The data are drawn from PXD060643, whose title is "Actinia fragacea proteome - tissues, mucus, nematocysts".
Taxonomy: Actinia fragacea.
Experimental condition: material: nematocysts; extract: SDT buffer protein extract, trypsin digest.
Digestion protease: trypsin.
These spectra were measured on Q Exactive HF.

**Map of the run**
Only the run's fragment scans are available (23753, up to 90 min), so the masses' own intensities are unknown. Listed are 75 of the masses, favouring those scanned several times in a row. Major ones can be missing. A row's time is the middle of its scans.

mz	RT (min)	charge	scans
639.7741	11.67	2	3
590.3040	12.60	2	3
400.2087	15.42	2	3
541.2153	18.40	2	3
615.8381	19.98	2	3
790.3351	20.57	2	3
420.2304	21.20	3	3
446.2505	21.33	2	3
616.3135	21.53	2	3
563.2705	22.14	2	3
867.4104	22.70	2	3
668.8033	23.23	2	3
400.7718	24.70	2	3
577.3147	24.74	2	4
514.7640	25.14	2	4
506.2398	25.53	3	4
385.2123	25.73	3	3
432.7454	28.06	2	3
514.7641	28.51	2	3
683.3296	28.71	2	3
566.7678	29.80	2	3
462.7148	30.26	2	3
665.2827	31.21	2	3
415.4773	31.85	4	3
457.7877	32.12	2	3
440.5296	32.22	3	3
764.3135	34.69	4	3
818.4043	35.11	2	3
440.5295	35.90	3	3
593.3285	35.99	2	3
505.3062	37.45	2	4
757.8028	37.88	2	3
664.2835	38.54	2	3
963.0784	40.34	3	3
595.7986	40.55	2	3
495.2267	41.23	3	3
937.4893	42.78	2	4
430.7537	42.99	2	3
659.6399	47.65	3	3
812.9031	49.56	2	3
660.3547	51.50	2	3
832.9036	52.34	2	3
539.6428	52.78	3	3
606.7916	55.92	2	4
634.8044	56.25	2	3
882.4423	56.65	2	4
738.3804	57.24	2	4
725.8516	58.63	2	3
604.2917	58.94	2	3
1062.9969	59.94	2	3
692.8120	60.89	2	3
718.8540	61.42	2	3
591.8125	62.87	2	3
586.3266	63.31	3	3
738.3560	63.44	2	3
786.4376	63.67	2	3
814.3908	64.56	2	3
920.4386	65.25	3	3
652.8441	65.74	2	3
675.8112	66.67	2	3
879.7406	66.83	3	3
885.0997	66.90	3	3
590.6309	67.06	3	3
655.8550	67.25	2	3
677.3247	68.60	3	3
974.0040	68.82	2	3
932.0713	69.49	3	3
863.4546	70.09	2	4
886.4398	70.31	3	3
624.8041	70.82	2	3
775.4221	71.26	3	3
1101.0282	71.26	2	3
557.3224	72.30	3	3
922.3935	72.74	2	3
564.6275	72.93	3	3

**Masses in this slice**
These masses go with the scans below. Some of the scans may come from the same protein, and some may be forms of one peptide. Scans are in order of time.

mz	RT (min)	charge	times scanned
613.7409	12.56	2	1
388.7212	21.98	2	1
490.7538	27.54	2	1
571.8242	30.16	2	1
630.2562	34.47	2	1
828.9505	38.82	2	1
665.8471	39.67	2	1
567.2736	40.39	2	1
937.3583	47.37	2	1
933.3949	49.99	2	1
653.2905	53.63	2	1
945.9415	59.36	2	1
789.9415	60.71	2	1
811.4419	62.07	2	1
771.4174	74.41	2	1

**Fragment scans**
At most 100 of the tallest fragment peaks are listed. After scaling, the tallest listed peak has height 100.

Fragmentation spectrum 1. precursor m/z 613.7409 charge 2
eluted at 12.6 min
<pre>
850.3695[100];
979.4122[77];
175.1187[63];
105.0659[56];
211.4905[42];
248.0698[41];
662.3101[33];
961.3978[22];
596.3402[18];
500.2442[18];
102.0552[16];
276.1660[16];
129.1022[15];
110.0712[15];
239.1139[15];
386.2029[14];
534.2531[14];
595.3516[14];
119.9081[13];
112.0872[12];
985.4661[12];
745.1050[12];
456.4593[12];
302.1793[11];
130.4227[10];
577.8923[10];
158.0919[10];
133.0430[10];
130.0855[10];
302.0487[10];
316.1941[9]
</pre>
Annotation: 175.1187: y1 +R | 276.1660: y2 +T | 534.2531: y4 +EE | 662.3101: y5 +Q | 850.3695: y7 +GM | 979.4122: y8 +E | 248.0698: b2 +SC(cam) | 158.0919: y1-NH3 | 961.3978: y8-H2O | 102.0552: immonium E | 112.0872: immonium R-NH3 | 133.0430: immonium C(cam)
Peptide: SC(cam)EGMQEETR, 0.99
From: Nodal modulator 3-like (LOC116303117, A0A6P8INP4, Actinia tenebrosa)

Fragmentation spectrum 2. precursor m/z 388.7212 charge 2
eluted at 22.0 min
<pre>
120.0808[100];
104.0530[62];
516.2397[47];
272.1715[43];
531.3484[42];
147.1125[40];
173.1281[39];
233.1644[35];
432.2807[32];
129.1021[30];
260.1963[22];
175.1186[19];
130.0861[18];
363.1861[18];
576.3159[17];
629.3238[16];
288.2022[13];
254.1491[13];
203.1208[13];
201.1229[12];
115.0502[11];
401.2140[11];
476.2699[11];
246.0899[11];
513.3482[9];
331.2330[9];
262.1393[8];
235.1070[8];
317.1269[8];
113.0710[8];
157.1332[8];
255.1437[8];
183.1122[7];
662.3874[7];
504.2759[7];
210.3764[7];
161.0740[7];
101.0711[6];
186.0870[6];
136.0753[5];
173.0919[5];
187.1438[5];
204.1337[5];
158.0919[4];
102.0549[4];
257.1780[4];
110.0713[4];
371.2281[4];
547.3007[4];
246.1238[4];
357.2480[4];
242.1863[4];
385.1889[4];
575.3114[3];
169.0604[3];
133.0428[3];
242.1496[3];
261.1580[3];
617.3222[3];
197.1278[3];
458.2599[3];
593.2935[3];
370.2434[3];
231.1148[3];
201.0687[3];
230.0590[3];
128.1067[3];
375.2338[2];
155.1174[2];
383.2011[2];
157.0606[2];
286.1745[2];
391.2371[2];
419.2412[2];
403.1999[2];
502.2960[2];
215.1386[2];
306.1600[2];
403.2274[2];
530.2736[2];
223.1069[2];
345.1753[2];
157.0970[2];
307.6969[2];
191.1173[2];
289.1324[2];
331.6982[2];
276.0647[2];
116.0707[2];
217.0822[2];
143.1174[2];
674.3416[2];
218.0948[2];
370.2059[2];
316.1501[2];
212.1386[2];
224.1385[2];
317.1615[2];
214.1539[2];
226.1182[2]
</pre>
Annotation: 147.1125: y1 +K | 260.1963: y2 +I | 331.2330: y3 +A | 432.2807: y4 +T | 531.3484: y5 +V | 662.3874: y6 +M | 331.6982: y6^2+ | 115.0502: b2 +GG | 246.0899: b3 +M | 129.1021: y1-H2O | 130.0861: y1-NH3 | 242.1863: y2-H2O | 218.0948: a3 | 286.1745: internal-TAI | 403.1999: internal-MVTA | 104.0530: immonium M
Peptide: GGMVTAIK, 0.99
From: Uncharacterized protein LOC116303202 (LOC116303202, A0A6P8INZ5, Actinia tenebrosa)

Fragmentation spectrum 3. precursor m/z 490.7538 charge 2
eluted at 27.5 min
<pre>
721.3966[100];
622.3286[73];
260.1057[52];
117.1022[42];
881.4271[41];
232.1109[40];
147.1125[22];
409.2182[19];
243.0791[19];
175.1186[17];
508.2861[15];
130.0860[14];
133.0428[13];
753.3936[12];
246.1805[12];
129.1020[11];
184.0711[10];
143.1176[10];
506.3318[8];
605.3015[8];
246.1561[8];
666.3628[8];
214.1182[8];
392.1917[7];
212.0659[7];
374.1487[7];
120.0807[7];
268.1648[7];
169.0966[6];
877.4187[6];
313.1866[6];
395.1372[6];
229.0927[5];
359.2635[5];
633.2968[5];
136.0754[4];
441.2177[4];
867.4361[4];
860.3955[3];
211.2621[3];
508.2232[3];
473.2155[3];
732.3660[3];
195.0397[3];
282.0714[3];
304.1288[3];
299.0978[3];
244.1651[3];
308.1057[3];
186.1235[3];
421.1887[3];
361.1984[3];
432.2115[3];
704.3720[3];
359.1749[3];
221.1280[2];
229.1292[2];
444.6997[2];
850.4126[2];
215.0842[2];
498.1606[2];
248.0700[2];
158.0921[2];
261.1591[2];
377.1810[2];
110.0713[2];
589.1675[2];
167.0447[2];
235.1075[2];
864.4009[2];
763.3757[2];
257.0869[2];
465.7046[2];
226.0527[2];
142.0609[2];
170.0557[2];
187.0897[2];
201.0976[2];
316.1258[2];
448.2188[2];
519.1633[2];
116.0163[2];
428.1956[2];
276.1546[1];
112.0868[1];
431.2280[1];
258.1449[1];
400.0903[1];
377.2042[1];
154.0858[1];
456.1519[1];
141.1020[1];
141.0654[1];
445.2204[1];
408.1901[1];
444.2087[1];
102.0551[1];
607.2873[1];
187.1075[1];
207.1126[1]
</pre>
Annotation: 175.1186: y1 +R | 246.1561: y2 +A | 409.2182: y3 +Y | 508.2861: y4 +V | 622.3286: y5 +N | 721.3966: y6 +V | 361.1984: y6^2+ | 881.4271: y7 +C(cam) | 441.2177: y7^2+ | 260.1057: b2 +VC(cam) | 359.1749: b3 +V | 473.2155: b4 +N | 158.0921: y1-NH3 | 229.1292: y2-NH3 | 392.1917: y3-NH3 | 605.3015: y5-NH3 | 704.3720: y6-NH3 | 864.4009: y7-NH3 | 232.1109: a2 | 445.2204: a4 | 186.1235: internal-VN-CO | 207.1126: internal-YA-CO | 214.1182: internal-VN | 235.1075: internal-YA | 313.1866: internal-VNV | 374.1487: internal-C(cam)VN | 377.1810: internal-NVY | 448.2188: internal-NVYA | 112.0868: immonium R-NH3 | 133.0428: immonium C(cam) | 136.0754: immonium Y
Peptide: VC(cam)VNVYAR, 0.99
From: Uncharacterized protein LOC116303202 (LOC116303202, A0A6P8INZ5, Actinia tenebrosa)
Apparently also in the isolation window: NNSC(cam)FLVK/2 at m/z 491.25, with 147.1125: y1 | 229.0927: b2 | 246.1805: y2 | 316.1258: b3 | 359.2635: y3 | 506.3318: y4 | 666.3628: y5 | 753.3936: y6 | 867.4361: y7

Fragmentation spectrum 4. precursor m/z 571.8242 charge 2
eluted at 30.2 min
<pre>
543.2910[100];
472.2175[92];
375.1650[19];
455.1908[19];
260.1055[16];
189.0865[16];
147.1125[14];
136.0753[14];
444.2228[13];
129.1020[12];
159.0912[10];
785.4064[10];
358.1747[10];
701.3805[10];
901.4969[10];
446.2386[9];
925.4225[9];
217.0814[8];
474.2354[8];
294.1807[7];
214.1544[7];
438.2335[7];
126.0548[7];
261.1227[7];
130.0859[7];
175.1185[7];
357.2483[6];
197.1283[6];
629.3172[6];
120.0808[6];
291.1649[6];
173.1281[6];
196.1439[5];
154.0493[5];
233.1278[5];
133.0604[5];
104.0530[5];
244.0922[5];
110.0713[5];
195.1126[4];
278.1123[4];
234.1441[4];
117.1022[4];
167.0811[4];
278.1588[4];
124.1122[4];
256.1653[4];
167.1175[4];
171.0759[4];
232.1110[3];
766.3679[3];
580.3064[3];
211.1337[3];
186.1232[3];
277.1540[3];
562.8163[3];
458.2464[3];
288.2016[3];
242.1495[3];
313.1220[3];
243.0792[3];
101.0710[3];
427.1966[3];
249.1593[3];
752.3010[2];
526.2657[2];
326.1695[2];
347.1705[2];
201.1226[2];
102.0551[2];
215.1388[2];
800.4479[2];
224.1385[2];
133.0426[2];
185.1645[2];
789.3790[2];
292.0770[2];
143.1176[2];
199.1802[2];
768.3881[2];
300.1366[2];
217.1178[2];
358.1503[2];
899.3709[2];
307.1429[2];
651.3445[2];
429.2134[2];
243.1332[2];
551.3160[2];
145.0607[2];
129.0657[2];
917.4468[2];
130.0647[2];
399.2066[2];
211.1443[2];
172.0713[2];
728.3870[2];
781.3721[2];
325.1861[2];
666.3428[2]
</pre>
Annotation: 147.1125: y1 +K | 357.2483: y3 +PI | 701.3805: y6 +TNE | 800.4479: y7 +V | 901.4969: y8 +T | 242.1495: b2 +QI | 129.1020: y1-H2O | 130.0859: y1-NH3 | 224.1385: b2-H2O | 325.1861: b3-H2O | 326.1695: b3-NH3 | 768.3881: b7-H2O | 101.0710: a1 | 214.1544: a2 | 562.8163: prec-H2O^2+ | 102.0551: immonium E
Peptide: QITVTNEPIK, 0.90
From: Nodal modulator 3-like (LOC116303117, A0A6P8INP4, Actinia tenebrosa)

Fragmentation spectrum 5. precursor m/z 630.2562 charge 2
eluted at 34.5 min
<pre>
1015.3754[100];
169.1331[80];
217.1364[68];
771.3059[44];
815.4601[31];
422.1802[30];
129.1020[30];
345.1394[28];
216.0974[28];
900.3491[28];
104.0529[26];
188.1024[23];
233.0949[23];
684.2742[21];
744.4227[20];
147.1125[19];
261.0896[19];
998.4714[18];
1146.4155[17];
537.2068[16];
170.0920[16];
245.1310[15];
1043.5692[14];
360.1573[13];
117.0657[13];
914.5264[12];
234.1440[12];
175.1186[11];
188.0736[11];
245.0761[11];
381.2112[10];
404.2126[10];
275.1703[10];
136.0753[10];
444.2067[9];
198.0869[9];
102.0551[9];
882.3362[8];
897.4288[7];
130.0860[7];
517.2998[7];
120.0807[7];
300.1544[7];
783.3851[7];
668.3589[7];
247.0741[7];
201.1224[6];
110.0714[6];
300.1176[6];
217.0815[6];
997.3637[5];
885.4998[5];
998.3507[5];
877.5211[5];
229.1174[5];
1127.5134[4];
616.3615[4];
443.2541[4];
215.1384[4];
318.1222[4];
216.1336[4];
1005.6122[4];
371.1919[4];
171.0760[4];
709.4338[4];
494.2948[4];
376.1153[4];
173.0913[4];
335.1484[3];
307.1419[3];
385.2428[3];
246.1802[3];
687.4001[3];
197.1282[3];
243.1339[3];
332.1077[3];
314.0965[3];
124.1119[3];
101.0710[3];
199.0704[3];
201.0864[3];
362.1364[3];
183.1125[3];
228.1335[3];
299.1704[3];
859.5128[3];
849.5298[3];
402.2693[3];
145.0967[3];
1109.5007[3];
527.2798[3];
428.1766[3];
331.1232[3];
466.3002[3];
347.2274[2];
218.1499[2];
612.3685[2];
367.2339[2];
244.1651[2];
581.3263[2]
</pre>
Annotation: 175.1186: y1 +R | 335.1484: y2 +C(cam) | 422.1802: y3 +S | 537.2068: y4 +D | 684.2742: y5 +F | 771.3059: y6 +S | 900.3491: y7 +E | 1015.3754: y8 +D | 1146.4155: y9 +M | 245.1310: b2 +LM | 360.1573: b3 +D | 318.1222: y2-NH3 | 882.3362: y7-H2O | 997.3637: y8-H2O | 998.3507: y8-NH3 | 217.1364: a2 | 314.0965: internal-DES-H2O | 332.1077: internal-DES | 376.1153: internal-MDE | 102.0551: immonium E | 104.0529: immonium M | 120.0807: immonium F
Peptide: LMDESFDSC(cam)R, 0.99
From: N-acetylgalactosamine kinase-like (LOC116295842, A0A6P8HWA6, Actinia tenebrosa)

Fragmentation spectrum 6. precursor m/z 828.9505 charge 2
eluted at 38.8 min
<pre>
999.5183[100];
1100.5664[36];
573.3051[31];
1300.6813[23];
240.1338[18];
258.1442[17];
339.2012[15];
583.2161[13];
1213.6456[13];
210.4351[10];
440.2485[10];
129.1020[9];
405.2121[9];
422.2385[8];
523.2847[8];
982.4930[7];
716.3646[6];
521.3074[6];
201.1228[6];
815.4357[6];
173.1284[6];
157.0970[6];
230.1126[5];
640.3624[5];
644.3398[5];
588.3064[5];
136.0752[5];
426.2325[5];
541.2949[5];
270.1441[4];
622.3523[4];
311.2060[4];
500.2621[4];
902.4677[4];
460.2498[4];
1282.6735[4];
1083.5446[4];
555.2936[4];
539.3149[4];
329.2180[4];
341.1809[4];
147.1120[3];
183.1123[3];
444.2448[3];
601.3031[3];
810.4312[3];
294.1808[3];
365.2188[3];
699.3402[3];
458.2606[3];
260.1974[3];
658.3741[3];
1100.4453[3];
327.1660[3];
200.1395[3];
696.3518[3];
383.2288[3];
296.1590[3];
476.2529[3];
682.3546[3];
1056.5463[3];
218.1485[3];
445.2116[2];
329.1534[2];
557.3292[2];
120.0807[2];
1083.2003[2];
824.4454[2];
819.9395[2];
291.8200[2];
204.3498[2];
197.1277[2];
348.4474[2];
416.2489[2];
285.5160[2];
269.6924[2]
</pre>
Annotation: 147.1120: y1 +K | 218.1485: y2 +A | 460.2498: y4 +NQ | 588.3064: y5 +Q | 716.3646: y6 +Q | 815.4357: y7 +V | 902.4677: y8 +S | 999.5183: y9 +P | 500.2621: y9^2+ | 1100.5664: y10 +T | 1213.6456: y11 +L | 1300.6813: y12 +S | 157.0970: b2 +GV | 258.1442: b3 +T | 444.2448: b5 +VS | 557.3292: b6 +L | 658.3741: b7 +T | 200.1395: y2-H2O | 201.1228: y2-NH3 | 699.3402: y6-NH3 | 982.4930: y9-NH3 | 1083.5446: y10-NH3 | 1282.6735: y12-H2O | 240.1338: b3-H2O | 339.2012: b4-H2O | 426.2325: b5-H2O | 539.3149: b6-H2O | 640.3624: b7-H2O | 824.4454: b9-H2O | 129.1020: a2 | 416.2489: a5 | 819.9395: prec-H2O^2+
Peptide: GVTVSLTPSVQQNQAK, 0.99
From: Nodal modulator 3-like (LOC116303117, A0A6P8INP4, Actinia tenebrosa)

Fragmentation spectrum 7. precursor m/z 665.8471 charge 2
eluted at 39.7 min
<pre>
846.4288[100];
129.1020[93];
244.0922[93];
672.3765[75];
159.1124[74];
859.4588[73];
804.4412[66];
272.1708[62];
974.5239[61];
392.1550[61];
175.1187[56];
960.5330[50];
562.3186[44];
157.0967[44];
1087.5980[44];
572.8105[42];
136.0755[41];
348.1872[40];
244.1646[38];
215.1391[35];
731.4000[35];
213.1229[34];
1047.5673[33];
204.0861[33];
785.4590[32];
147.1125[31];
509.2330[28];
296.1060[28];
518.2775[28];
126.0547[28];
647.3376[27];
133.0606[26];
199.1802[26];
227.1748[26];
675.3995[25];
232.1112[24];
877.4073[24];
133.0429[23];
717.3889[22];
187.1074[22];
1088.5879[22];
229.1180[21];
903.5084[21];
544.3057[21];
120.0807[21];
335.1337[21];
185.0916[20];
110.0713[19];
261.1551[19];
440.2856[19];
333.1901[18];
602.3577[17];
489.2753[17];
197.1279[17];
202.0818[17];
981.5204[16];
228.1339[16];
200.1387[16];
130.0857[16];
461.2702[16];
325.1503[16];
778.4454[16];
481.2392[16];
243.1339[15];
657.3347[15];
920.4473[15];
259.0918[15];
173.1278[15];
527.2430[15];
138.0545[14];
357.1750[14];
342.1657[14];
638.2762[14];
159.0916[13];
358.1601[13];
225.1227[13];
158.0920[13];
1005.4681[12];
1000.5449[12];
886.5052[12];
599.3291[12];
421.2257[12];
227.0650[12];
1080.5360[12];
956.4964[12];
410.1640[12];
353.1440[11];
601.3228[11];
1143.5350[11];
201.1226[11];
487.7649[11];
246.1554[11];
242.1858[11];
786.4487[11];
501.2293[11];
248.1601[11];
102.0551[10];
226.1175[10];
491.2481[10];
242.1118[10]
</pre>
Annotation: 147.1125: y1 +K | 261.1551: y2 +N | 348.1872: y3 +S | 461.2702: y4 +L | 562.3186: y5 +T | 675.3995: y6 +I | 804.4412: y7 +E | 903.5084: y8 +V | 960.5330: y9 +G | 1047.5673: y10 +S | 572.8105: y11^2+ +P | 601.3228: y12^2+ +G | 527.2430: b6 | 129.1020: y1-H2O | 130.0857: y1-NH3 | 544.3057: y5-H2O | 353.1440: b4-H2O | 410.1640: b5-H2O | 509.2330: b6-H2O | 638.2762: b7-H2O | 102.0551: a1 | 657.3347: prec-NH3^2+ | 242.1118: internal-GPS
Peptide: EGPSGVEITLSNK, 0.99
From: Nodal modulator 3-like (LOC116303117, A0A6P8INP4, Actinia tenebrosa)

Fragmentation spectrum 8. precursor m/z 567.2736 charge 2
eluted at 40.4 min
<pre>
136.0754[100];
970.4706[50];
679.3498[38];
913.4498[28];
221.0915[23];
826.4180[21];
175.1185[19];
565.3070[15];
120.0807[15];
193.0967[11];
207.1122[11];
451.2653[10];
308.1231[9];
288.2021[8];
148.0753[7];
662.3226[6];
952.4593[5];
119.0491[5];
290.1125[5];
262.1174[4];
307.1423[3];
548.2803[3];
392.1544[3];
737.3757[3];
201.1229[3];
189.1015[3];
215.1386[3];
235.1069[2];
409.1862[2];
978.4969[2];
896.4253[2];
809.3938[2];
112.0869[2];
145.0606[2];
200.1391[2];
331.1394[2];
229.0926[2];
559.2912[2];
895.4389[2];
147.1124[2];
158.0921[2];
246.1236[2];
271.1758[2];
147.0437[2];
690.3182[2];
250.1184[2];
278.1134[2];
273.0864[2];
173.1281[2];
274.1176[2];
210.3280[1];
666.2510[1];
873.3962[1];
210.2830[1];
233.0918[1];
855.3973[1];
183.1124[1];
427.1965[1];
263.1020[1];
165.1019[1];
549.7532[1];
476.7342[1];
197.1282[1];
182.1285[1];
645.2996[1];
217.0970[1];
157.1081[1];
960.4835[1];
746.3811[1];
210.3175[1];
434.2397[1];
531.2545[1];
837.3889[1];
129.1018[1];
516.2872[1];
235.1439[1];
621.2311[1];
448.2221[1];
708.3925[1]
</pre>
Annotation: 175.1185: y1 +R | 288.2021: y2 +I | 451.2653: y3 +Y | 565.3070: y4 +N | 679.3498: y5 +N | 826.4180: y6 +F | 913.4498: y7 +S | 970.4706: y8 +G | 221.0915: b2 +YG | 308.1231: b3 +S | 157.1081: y1-H2O | 158.0921: y1-NH3 | 271.1758: y2-NH3 | 434.2397: y3-NH3 | 548.2803: y4-NH3 | 662.3226: y5-NH3 | 809.3938: y6-NH3 | 895.4389: y7-H2O | 896.4253: y7-NH3 | 448.2221: y7-H2O^2+ | 952.4593: y8-H2O | 476.7342: y8-H2O^2+ | 290.1125: b3-H2O | 666.2510: b6-NH3 | 193.0967: a2 | 145.0606: internal-GS | 207.1122: internal-SF-CO | 217.0970: internal-SF-H2O | 229.0926: internal-NN | 235.1069: internal-SF | 250.1184: internal-NY-CO | 262.1174: internal-FN | 278.1134: internal-NY | 392.1544: internal-NNY | 112.0869: immonium R-NH3 | 120.0807: immonium F | 136.0754: immonium Y
Peptide: YGSFNNYIR, 0.99
From: Uncharacterized protein LOC116303202 (LOC116303202, A0A6P8INZ5, Actinia tenebrosa)

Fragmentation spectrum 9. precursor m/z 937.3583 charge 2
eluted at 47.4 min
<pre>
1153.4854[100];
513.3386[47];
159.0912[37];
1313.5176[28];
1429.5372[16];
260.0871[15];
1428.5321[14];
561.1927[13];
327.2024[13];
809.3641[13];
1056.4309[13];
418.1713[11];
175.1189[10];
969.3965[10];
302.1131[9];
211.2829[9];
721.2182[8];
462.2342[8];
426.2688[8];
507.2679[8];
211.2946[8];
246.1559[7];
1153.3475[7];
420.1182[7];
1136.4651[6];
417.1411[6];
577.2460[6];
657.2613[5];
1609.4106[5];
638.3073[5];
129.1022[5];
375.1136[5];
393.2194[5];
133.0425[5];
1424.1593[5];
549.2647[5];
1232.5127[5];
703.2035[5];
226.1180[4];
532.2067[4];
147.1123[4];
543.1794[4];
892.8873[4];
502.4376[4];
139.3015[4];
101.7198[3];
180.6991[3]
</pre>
Annotation: 175.1189: y1 +R | 246.1559: y2 +A | 393.2194: y3 +F | 507.2679: y4 +N | 638.3073: y5 +M | 809.3641: y7 +GN | 969.3965: y8 +C(cam) | 1056.4309: y9 +S | 1153.4854: y10 +P | 577.2460: y10^2+ | 1313.5176: y11 +C(cam) | 657.2613: y11^2+ | 1428.5321: y12 +D | 260.0871: b3 +SGD | 561.1927: b5 +WD | 721.2182: b6 +C(cam) | 1136.4651: y10-NH3 | 543.1794: b5-H2O | 302.1131: internal-DW | 417.1411: internal-DWD | 133.0425: immonium C(cam) | 159.0912: immonium W | 1429.5372: y12 iso1
Peptide: SGDWDC(cam)PSC(cam)GNMNFAR, 0.99
From: RNA-binding protein FUS-like isoform X1 (LOC116288841, A0A6P8H599, Actinia tenebrosa)

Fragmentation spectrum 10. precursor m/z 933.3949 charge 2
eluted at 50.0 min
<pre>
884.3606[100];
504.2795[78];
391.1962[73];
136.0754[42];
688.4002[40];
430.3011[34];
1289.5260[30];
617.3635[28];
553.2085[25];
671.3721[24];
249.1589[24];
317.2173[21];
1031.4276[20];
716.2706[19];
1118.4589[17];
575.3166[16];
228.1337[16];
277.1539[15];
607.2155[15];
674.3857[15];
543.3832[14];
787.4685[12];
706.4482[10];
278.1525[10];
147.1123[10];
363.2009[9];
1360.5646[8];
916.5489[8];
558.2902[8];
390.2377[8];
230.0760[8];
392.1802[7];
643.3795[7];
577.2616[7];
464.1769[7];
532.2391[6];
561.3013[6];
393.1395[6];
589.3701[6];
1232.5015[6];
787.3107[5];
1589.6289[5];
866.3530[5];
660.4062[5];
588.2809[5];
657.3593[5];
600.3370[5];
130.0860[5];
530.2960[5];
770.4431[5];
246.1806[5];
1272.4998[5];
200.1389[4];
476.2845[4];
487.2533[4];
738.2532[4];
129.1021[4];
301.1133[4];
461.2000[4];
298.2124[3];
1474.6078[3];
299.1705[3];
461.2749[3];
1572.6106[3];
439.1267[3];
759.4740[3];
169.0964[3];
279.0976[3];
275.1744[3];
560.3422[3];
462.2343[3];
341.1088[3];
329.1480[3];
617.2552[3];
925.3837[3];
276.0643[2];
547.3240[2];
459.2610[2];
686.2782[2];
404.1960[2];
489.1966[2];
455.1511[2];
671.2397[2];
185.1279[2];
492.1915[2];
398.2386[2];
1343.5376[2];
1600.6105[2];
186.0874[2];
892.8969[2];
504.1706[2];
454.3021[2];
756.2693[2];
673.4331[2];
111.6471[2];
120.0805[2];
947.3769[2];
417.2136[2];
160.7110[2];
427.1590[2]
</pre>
Annotation: 147.1123: y1 +K | 278.1525: y2 +M | 553.2085: y4 +C(cam)D | 716.2706: y5 +Y | 787.3107: y6 +A | 884.3606: y7 +P | 1031.4276: y8 +F | 1118.4589: y9 +S | 1232.5015: y10 +N | 1289.5260: y11 +G | 1360.5646: y12 +A | 1589.6289: y14 +ND | 277.1539: b2 +IY | 391.1962: b3 +N | 577.2616: b5 +DA | 129.1021: y1-H2O | 130.0860: y1-NH3 | 866.3530: y7-H2O | 1272.4998: y11-NH3 | 1343.5376: y12-NH3 | 1572.6106: y14-NH3 | 489.1966: b4-NH3 | 617.2552: b6-NH3 | 249.1589: a2 | 363.2009: a3 | 169.0964: internal-PA | 230.0760: internal-ND | 276.0643: internal-C(cam)D | 301.1133: internal-NDA | 393.1395: internal-YND | 439.1267: internal-YC(cam)D | 464.1769: internal-YNDA | 492.1915: internal-PAYC(cam) | 607.2155: internal-PAYC(cam)D | 738.2532: internal-PAYC(cam)DM | 120.0805: immonium F | 136.0754: immonium Y
Peptide: IYNDAGNSFPAYC(cam)DMK, 0.75

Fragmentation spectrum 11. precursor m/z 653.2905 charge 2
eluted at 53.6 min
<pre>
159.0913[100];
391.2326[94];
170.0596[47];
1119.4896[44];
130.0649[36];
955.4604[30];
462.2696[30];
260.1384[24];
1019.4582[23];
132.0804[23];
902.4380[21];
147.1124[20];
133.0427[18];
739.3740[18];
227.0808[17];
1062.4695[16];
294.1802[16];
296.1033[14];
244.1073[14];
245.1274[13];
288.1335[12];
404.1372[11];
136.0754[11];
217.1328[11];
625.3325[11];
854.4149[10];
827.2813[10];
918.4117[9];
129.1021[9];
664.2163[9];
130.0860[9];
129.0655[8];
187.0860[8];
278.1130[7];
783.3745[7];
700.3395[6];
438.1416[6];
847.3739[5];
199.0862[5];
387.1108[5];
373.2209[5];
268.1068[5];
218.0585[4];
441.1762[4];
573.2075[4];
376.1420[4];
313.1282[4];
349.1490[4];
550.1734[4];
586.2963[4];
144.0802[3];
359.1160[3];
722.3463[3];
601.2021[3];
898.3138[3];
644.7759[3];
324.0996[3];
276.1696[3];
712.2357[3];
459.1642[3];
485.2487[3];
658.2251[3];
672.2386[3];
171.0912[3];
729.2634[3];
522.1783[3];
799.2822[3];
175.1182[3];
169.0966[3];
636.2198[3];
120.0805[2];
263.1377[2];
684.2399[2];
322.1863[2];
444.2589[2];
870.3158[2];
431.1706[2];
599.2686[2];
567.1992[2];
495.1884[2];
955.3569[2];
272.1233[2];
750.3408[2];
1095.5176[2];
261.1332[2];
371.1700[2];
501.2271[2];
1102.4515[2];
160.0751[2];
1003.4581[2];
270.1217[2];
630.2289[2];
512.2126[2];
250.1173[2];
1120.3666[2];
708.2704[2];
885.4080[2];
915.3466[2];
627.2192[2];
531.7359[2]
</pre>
Annotation: 147.1124: y1 +K | 294.1802: y2 +F | 391.2326: y3 +P | 462.2696: y4 +A | 625.3325: y5 +Y | 739.3740: y6 +N | 902.4380: y7 +Y | 1062.4695: y8 +C(cam) | 531.7359: y8^2+ | 1119.4896: y9 +G | 244.1073: b2 +WG | 404.1372: b3 +C(cam) | 567.1992: b4 +Y | 915.3466: b7 +NYA | 129.1021: y1-H2O | 130.0860: y1-NH3 | 276.1696: y2-H2O | 373.2209: y3-H2O | 444.2589: y4-H2O | 722.3463: y6-NH3 | 885.4080: y7-NH3 | 664.2163: b5-NH3 | 827.2813: b6-NH3 | 898.3138: b7-NH3 | 376.1420: a3 | 644.7759: prec-NH3^2+ | 169.0966: internal-AP | 217.1328: internal-PF-CO | 218.0585: internal-GC(cam) | 245.1274: internal-PF | 250.1173: internal-YN-CO | 278.1130: internal-YN | 296.1033: internal-C(cam)Y-CO | 324.0996: internal-C(cam)Y | 349.1490: internal-NYA | 438.1416: internal-C(cam)YN | 441.1762: internal-YNY | 512.2126: internal-YNYA | 601.2021: internal-C(cam)YNY | 120.0805: immonium F | 133.0427: immonium C(cam) | 136.0754: immonium Y | 159.0913: immonium W
Peptide: WGC(cam)YNYAPFK, 0.99
From: Uncharacterized protein LOC116303202 (LOC116303202, A0A6P8INZ5, Actinia tenebrosa)
Apparently also in the isolation window: TWTAM(ox)NTYFR/2 at m/z 653.80, with 175.1182: y1 | 288.1335: b2 | 322.1863: y2 | 485.2487: y3 | 586.2963: y4 | 700.3395: y5 | 847.3739: y6 | 918.4117: y7 | 1019.4582: y8

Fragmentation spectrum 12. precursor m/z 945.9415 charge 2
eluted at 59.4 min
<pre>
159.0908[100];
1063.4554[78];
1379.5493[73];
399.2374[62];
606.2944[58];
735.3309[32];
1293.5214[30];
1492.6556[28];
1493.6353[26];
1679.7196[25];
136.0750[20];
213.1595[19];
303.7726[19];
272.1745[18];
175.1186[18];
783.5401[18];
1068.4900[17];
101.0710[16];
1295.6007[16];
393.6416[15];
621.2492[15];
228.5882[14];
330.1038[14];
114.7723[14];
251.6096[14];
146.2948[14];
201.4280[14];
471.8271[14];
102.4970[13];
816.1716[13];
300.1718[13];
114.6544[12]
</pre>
Annotation: 175.1186: y1 +R | 606.2944: y5 | 735.3309: y6 +E | 1063.4554: y9 +PC(cam)A | 1379.5493: y12 +SDN | 1492.6556: y13 +L | 213.1595: b2 +VL | 399.2374: b3 +W | 1068.4900: b9-NH3 | 272.1745: internal-LW-CO | 300.1718: internal-LW | 136.0750: immonium Y | 159.0908: immonium W
Peptide: VLWLSDNPC(cam)AEGPNYR, 0.90
From: Cilia- and flagella-associated protein 410-like (LOC116294672, A0A6P8HP66, Actinia tenebrosa)

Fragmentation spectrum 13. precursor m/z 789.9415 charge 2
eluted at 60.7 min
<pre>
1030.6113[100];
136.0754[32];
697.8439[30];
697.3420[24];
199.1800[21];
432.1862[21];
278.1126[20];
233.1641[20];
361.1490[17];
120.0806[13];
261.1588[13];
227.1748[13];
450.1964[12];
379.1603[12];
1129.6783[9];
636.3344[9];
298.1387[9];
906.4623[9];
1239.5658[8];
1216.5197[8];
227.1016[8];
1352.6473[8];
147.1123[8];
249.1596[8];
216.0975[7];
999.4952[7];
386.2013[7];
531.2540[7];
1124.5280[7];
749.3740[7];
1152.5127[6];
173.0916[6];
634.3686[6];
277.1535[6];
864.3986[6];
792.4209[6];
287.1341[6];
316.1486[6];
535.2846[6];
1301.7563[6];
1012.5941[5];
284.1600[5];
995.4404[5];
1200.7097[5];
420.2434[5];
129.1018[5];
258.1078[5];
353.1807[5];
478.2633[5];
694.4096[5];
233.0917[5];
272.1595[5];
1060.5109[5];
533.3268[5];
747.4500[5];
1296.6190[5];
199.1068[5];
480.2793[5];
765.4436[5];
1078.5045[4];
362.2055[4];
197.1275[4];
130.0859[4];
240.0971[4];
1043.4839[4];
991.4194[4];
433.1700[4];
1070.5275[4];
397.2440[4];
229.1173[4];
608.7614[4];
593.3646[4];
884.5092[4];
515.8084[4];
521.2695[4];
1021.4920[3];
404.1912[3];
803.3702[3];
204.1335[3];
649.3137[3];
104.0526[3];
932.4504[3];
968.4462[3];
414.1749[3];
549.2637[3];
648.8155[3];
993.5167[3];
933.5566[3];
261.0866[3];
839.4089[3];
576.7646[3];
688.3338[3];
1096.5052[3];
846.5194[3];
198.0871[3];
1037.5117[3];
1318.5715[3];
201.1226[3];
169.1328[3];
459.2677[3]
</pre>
Annotation: 147.1123: y1 +K | 420.2434: y4 +TAT | 533.3268: y5 +L | 634.3686: y6 +T | 846.5194: y8 +VL | 933.5566: y9 +S | 1030.6113: y10 +P | 515.8084: y10^2+ | 1129.6783: y11 +V | 1200.7097: y12 +A | 1301.7563: y13 +T | 278.1126: b2 +YN | 379.1603: b3 +T | 450.1964: b4 +A | 549.2637: b5 +V | 129.1018: y1-H2O | 130.0859: y1-NH3 | 1012.5941: y10-H2O | 261.0866: b2-NH3 | 361.1490: b3-H2O | 432.1862: b4-H2O | 433.1700: b4-NH3 | 531.2540: b5-H2O | 521.2695: a5 | 272.1595: internal-TAV | 284.1600: internal-VPS | 287.1341: internal-NTA | 386.2013: internal-NTAV | 397.2440: internal-PSVL | 136.0754: immonium Y
Peptide: YNTAVPSVLTLTATK, 0.99
From: Nodal modulator 3-like (LOC116303117, A0A6P8INP4, Actinia tenebrosa)
Apparently also in the isolation window: LLLDSMNGVTGPYAK/2 at m/z 789.91, with 227.1748: b2 | 478.2633: y4 | 535.2846: y5 | 636.3344: y6 | 792.4209: y8 | 906.4623: y9 | 1124.5280: y11 | 1239.5658: y12 | 1352.6473: y13

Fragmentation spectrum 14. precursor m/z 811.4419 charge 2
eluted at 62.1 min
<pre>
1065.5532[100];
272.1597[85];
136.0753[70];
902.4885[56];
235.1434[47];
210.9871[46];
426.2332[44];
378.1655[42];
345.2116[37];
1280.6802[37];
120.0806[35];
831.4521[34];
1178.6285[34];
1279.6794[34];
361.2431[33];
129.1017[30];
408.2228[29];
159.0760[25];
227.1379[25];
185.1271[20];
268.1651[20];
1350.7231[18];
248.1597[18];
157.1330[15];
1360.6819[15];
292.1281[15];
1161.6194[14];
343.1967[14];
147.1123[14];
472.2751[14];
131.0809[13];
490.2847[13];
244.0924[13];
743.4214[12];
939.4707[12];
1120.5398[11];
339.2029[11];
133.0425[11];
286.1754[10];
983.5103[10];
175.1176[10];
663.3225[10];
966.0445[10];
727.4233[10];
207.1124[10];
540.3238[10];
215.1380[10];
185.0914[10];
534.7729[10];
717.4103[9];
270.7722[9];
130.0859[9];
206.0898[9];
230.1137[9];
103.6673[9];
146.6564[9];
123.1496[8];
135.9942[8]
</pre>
Annotation: 147.1123: y1 +K | 248.1597: y2 +T | 361.2431: y3 +L | 490.2847: y4 +E | 717.4103: y6 +NL | 831.4521: y7 +N | 902.4885: y8 +A | 1065.5532: y9 +Y | 1178.6285: y10 +L | 1279.6794: y11 +T | 1350.7231: y12 +A | 159.0760: b2 +SA | 272.1597: b3 +L | 343.1967: b4 +A | 129.1017: y1-H2O | 130.0859: y1-NH3 | 472.2751: y4-H2O | 1161.6194: y10-NH3 | 426.2332: b5-H2O | 131.0809: a2 | 157.1330: internal-AL-CO | 185.1271: internal-AL | 215.1380: internal-TL | 268.1651: internal-LAT-H2O | 286.1754: internal-LAT | 136.0753: immonium Y | 1280.6802: y11 iso1
Peptide: SALATLYANNLELTK, 0.99
From: N-acetylgalactosamine kinase-like (LOC116295842, A0A6P8HWA6, Actinia tenebrosa)

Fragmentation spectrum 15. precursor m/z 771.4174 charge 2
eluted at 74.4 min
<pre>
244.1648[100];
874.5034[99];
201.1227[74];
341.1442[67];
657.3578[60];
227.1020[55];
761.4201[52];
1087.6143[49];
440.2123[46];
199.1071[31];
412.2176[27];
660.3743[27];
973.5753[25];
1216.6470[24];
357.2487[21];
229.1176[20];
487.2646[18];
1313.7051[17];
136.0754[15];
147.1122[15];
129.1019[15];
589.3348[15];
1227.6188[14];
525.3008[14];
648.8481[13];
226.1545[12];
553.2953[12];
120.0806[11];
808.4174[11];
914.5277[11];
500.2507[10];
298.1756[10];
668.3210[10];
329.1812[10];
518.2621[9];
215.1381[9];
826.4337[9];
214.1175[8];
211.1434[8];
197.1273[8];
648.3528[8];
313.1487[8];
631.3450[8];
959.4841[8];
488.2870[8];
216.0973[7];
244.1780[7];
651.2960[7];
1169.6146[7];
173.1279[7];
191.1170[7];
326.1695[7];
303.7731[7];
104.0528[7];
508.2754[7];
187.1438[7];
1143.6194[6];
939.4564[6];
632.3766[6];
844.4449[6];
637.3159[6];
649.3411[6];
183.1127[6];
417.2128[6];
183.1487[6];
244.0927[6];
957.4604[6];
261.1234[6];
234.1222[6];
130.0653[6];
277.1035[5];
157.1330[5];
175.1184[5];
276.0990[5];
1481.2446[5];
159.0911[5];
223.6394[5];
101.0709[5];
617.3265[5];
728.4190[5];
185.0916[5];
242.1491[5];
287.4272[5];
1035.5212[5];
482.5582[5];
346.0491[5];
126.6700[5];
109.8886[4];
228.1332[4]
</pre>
Annotation: 147.1122: y1 +K | 244.1648: y2 +P | 357.2487: y3 +L | 488.2870: y4 +M | 589.3348: y5 +T | 660.3743: y6 +A | 761.4201: y7 +T | 874.5034: y8 +L | 973.5753: y9 +V | 1087.6143: y10 +N | 1216.6470: y11 +E | 1313.7051: y12 +P | 657.3578: y12^2+ | 229.1176: b2 +DL | 326.1695: b3 +P | 668.3210: b6 +ENV | 129.1019: y1-H2O | 226.1545: y2-H2O | 648.3528: y12-H2O^2+ | 648.8481: y12-NH3^2+ | 651.2960: b6-NH3 | 201.1227: a2 | 298.1756: a3 | 183.1487: internal-LP-CO | 187.1438: internal-LT-CO | 197.1273: internal-LT-H2O | 199.1071: internal-PE-CO | 211.1434: internal-LP | 214.1175: internal-NV | 215.1381: internal-LT | 216.0973: internal-EN-CO | 227.1020: internal-PE | 244.0927: internal-EN | 341.1442: internal-PEN | 417.2128: internal-ATML | 440.2123: internal-PENV | 553.2953: internal-PENVL | 104.0528: immonium M
Peptide: DLPENVLTATMLPK, 0.99
From: RalA-binding protein 1-A-like (LOC116292327, A0A6P8HHZ8, Actinia tenebrosa)

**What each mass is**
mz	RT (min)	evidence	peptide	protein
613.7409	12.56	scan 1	SC(cam)EGMQEETR	Nodal modulator 3-like (A0A6P8INP4)
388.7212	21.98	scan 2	GGMVTAIK	Uncharacterized protein LOC116303202 (A0A6P8INZ5)
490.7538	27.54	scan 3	VC(cam)VNVYAR	Uncharacterized protein LOC116303202 (A0A6P8INZ5)
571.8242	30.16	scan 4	QITVTNEPIK	Nodal modulator 3-like (A0A6P8INP4)
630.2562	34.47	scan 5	LMDESFDSC(cam)R	N-acetylgalactosamine kinase-like (A0A6P8HWA6)
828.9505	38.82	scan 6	GVTVSLTPSVQQNQAK	Nodal modulator 3-like (A0A6P8INP4)
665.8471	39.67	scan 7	EGPSGVEITLSNK	Nodal modulator 3-like (A0A6P8INP4)
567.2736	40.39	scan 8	YGSFNNYIR	Uncharacterized protein LOC116303202 (A0A6P8INZ5)
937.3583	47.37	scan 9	SGDWDC(cam)PSC(cam)GNMNFAR	RNA-binding protein FUS-like isoform X1 (A0A6P8H599)
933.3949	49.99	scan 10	IYNDAGNSFPAYC(cam)DMK (uncertain)	-
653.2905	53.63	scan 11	WGC(cam)YNYAPFK	Uncharacterized protein LOC116303202 (A0A6P8INZ5)
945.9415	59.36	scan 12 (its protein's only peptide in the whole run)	VLWLSDNPC(cam)AEGPNYR	Cilia- and flagella-associated protein 410-like (A0A6P8HP66) (rests on one peptide)
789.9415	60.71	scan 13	YNTAVPSVLTLTATK	Nodal modulator 3-like (A0A6P8INP4)
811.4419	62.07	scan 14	SALATLYANNLELTK	N-acetylgalactosamine kinase-like (A0A6P8HWA6)
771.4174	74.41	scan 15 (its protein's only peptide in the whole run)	DLPENVLTATMLPK	RalA-binding protein 1-A-like (A0A6P8HHZ8) (rests on one peptide)

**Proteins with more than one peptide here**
- Scans 1, 4, 6, 7 and 13: 5 peptides of Nodal modulator 3-like (LOC116303117, A0A6P8INP4, Actinia tenebrosa). These scans cover residues 134-146, 484-493, 517-532, 651-665 and 970-979 of its 1207 residues.
- Scans 2, 3, 8 and 11: 4 peptides of Uncharacterized protein LOC116303202 (LOC116303202, A0A6P8INZ5, Actinia tenebrosa). These scans cover residues 61-77, 97-106 and 187-194 of its 197 residues.
- Scans 5 and 14: 2 peptides of N-acetylgalactosamine kinase-like (LOC116295842, A0A6P8HWA6, Actinia tenebrosa). These scans cover residues 174-188 and 385-394 of its 479 residues.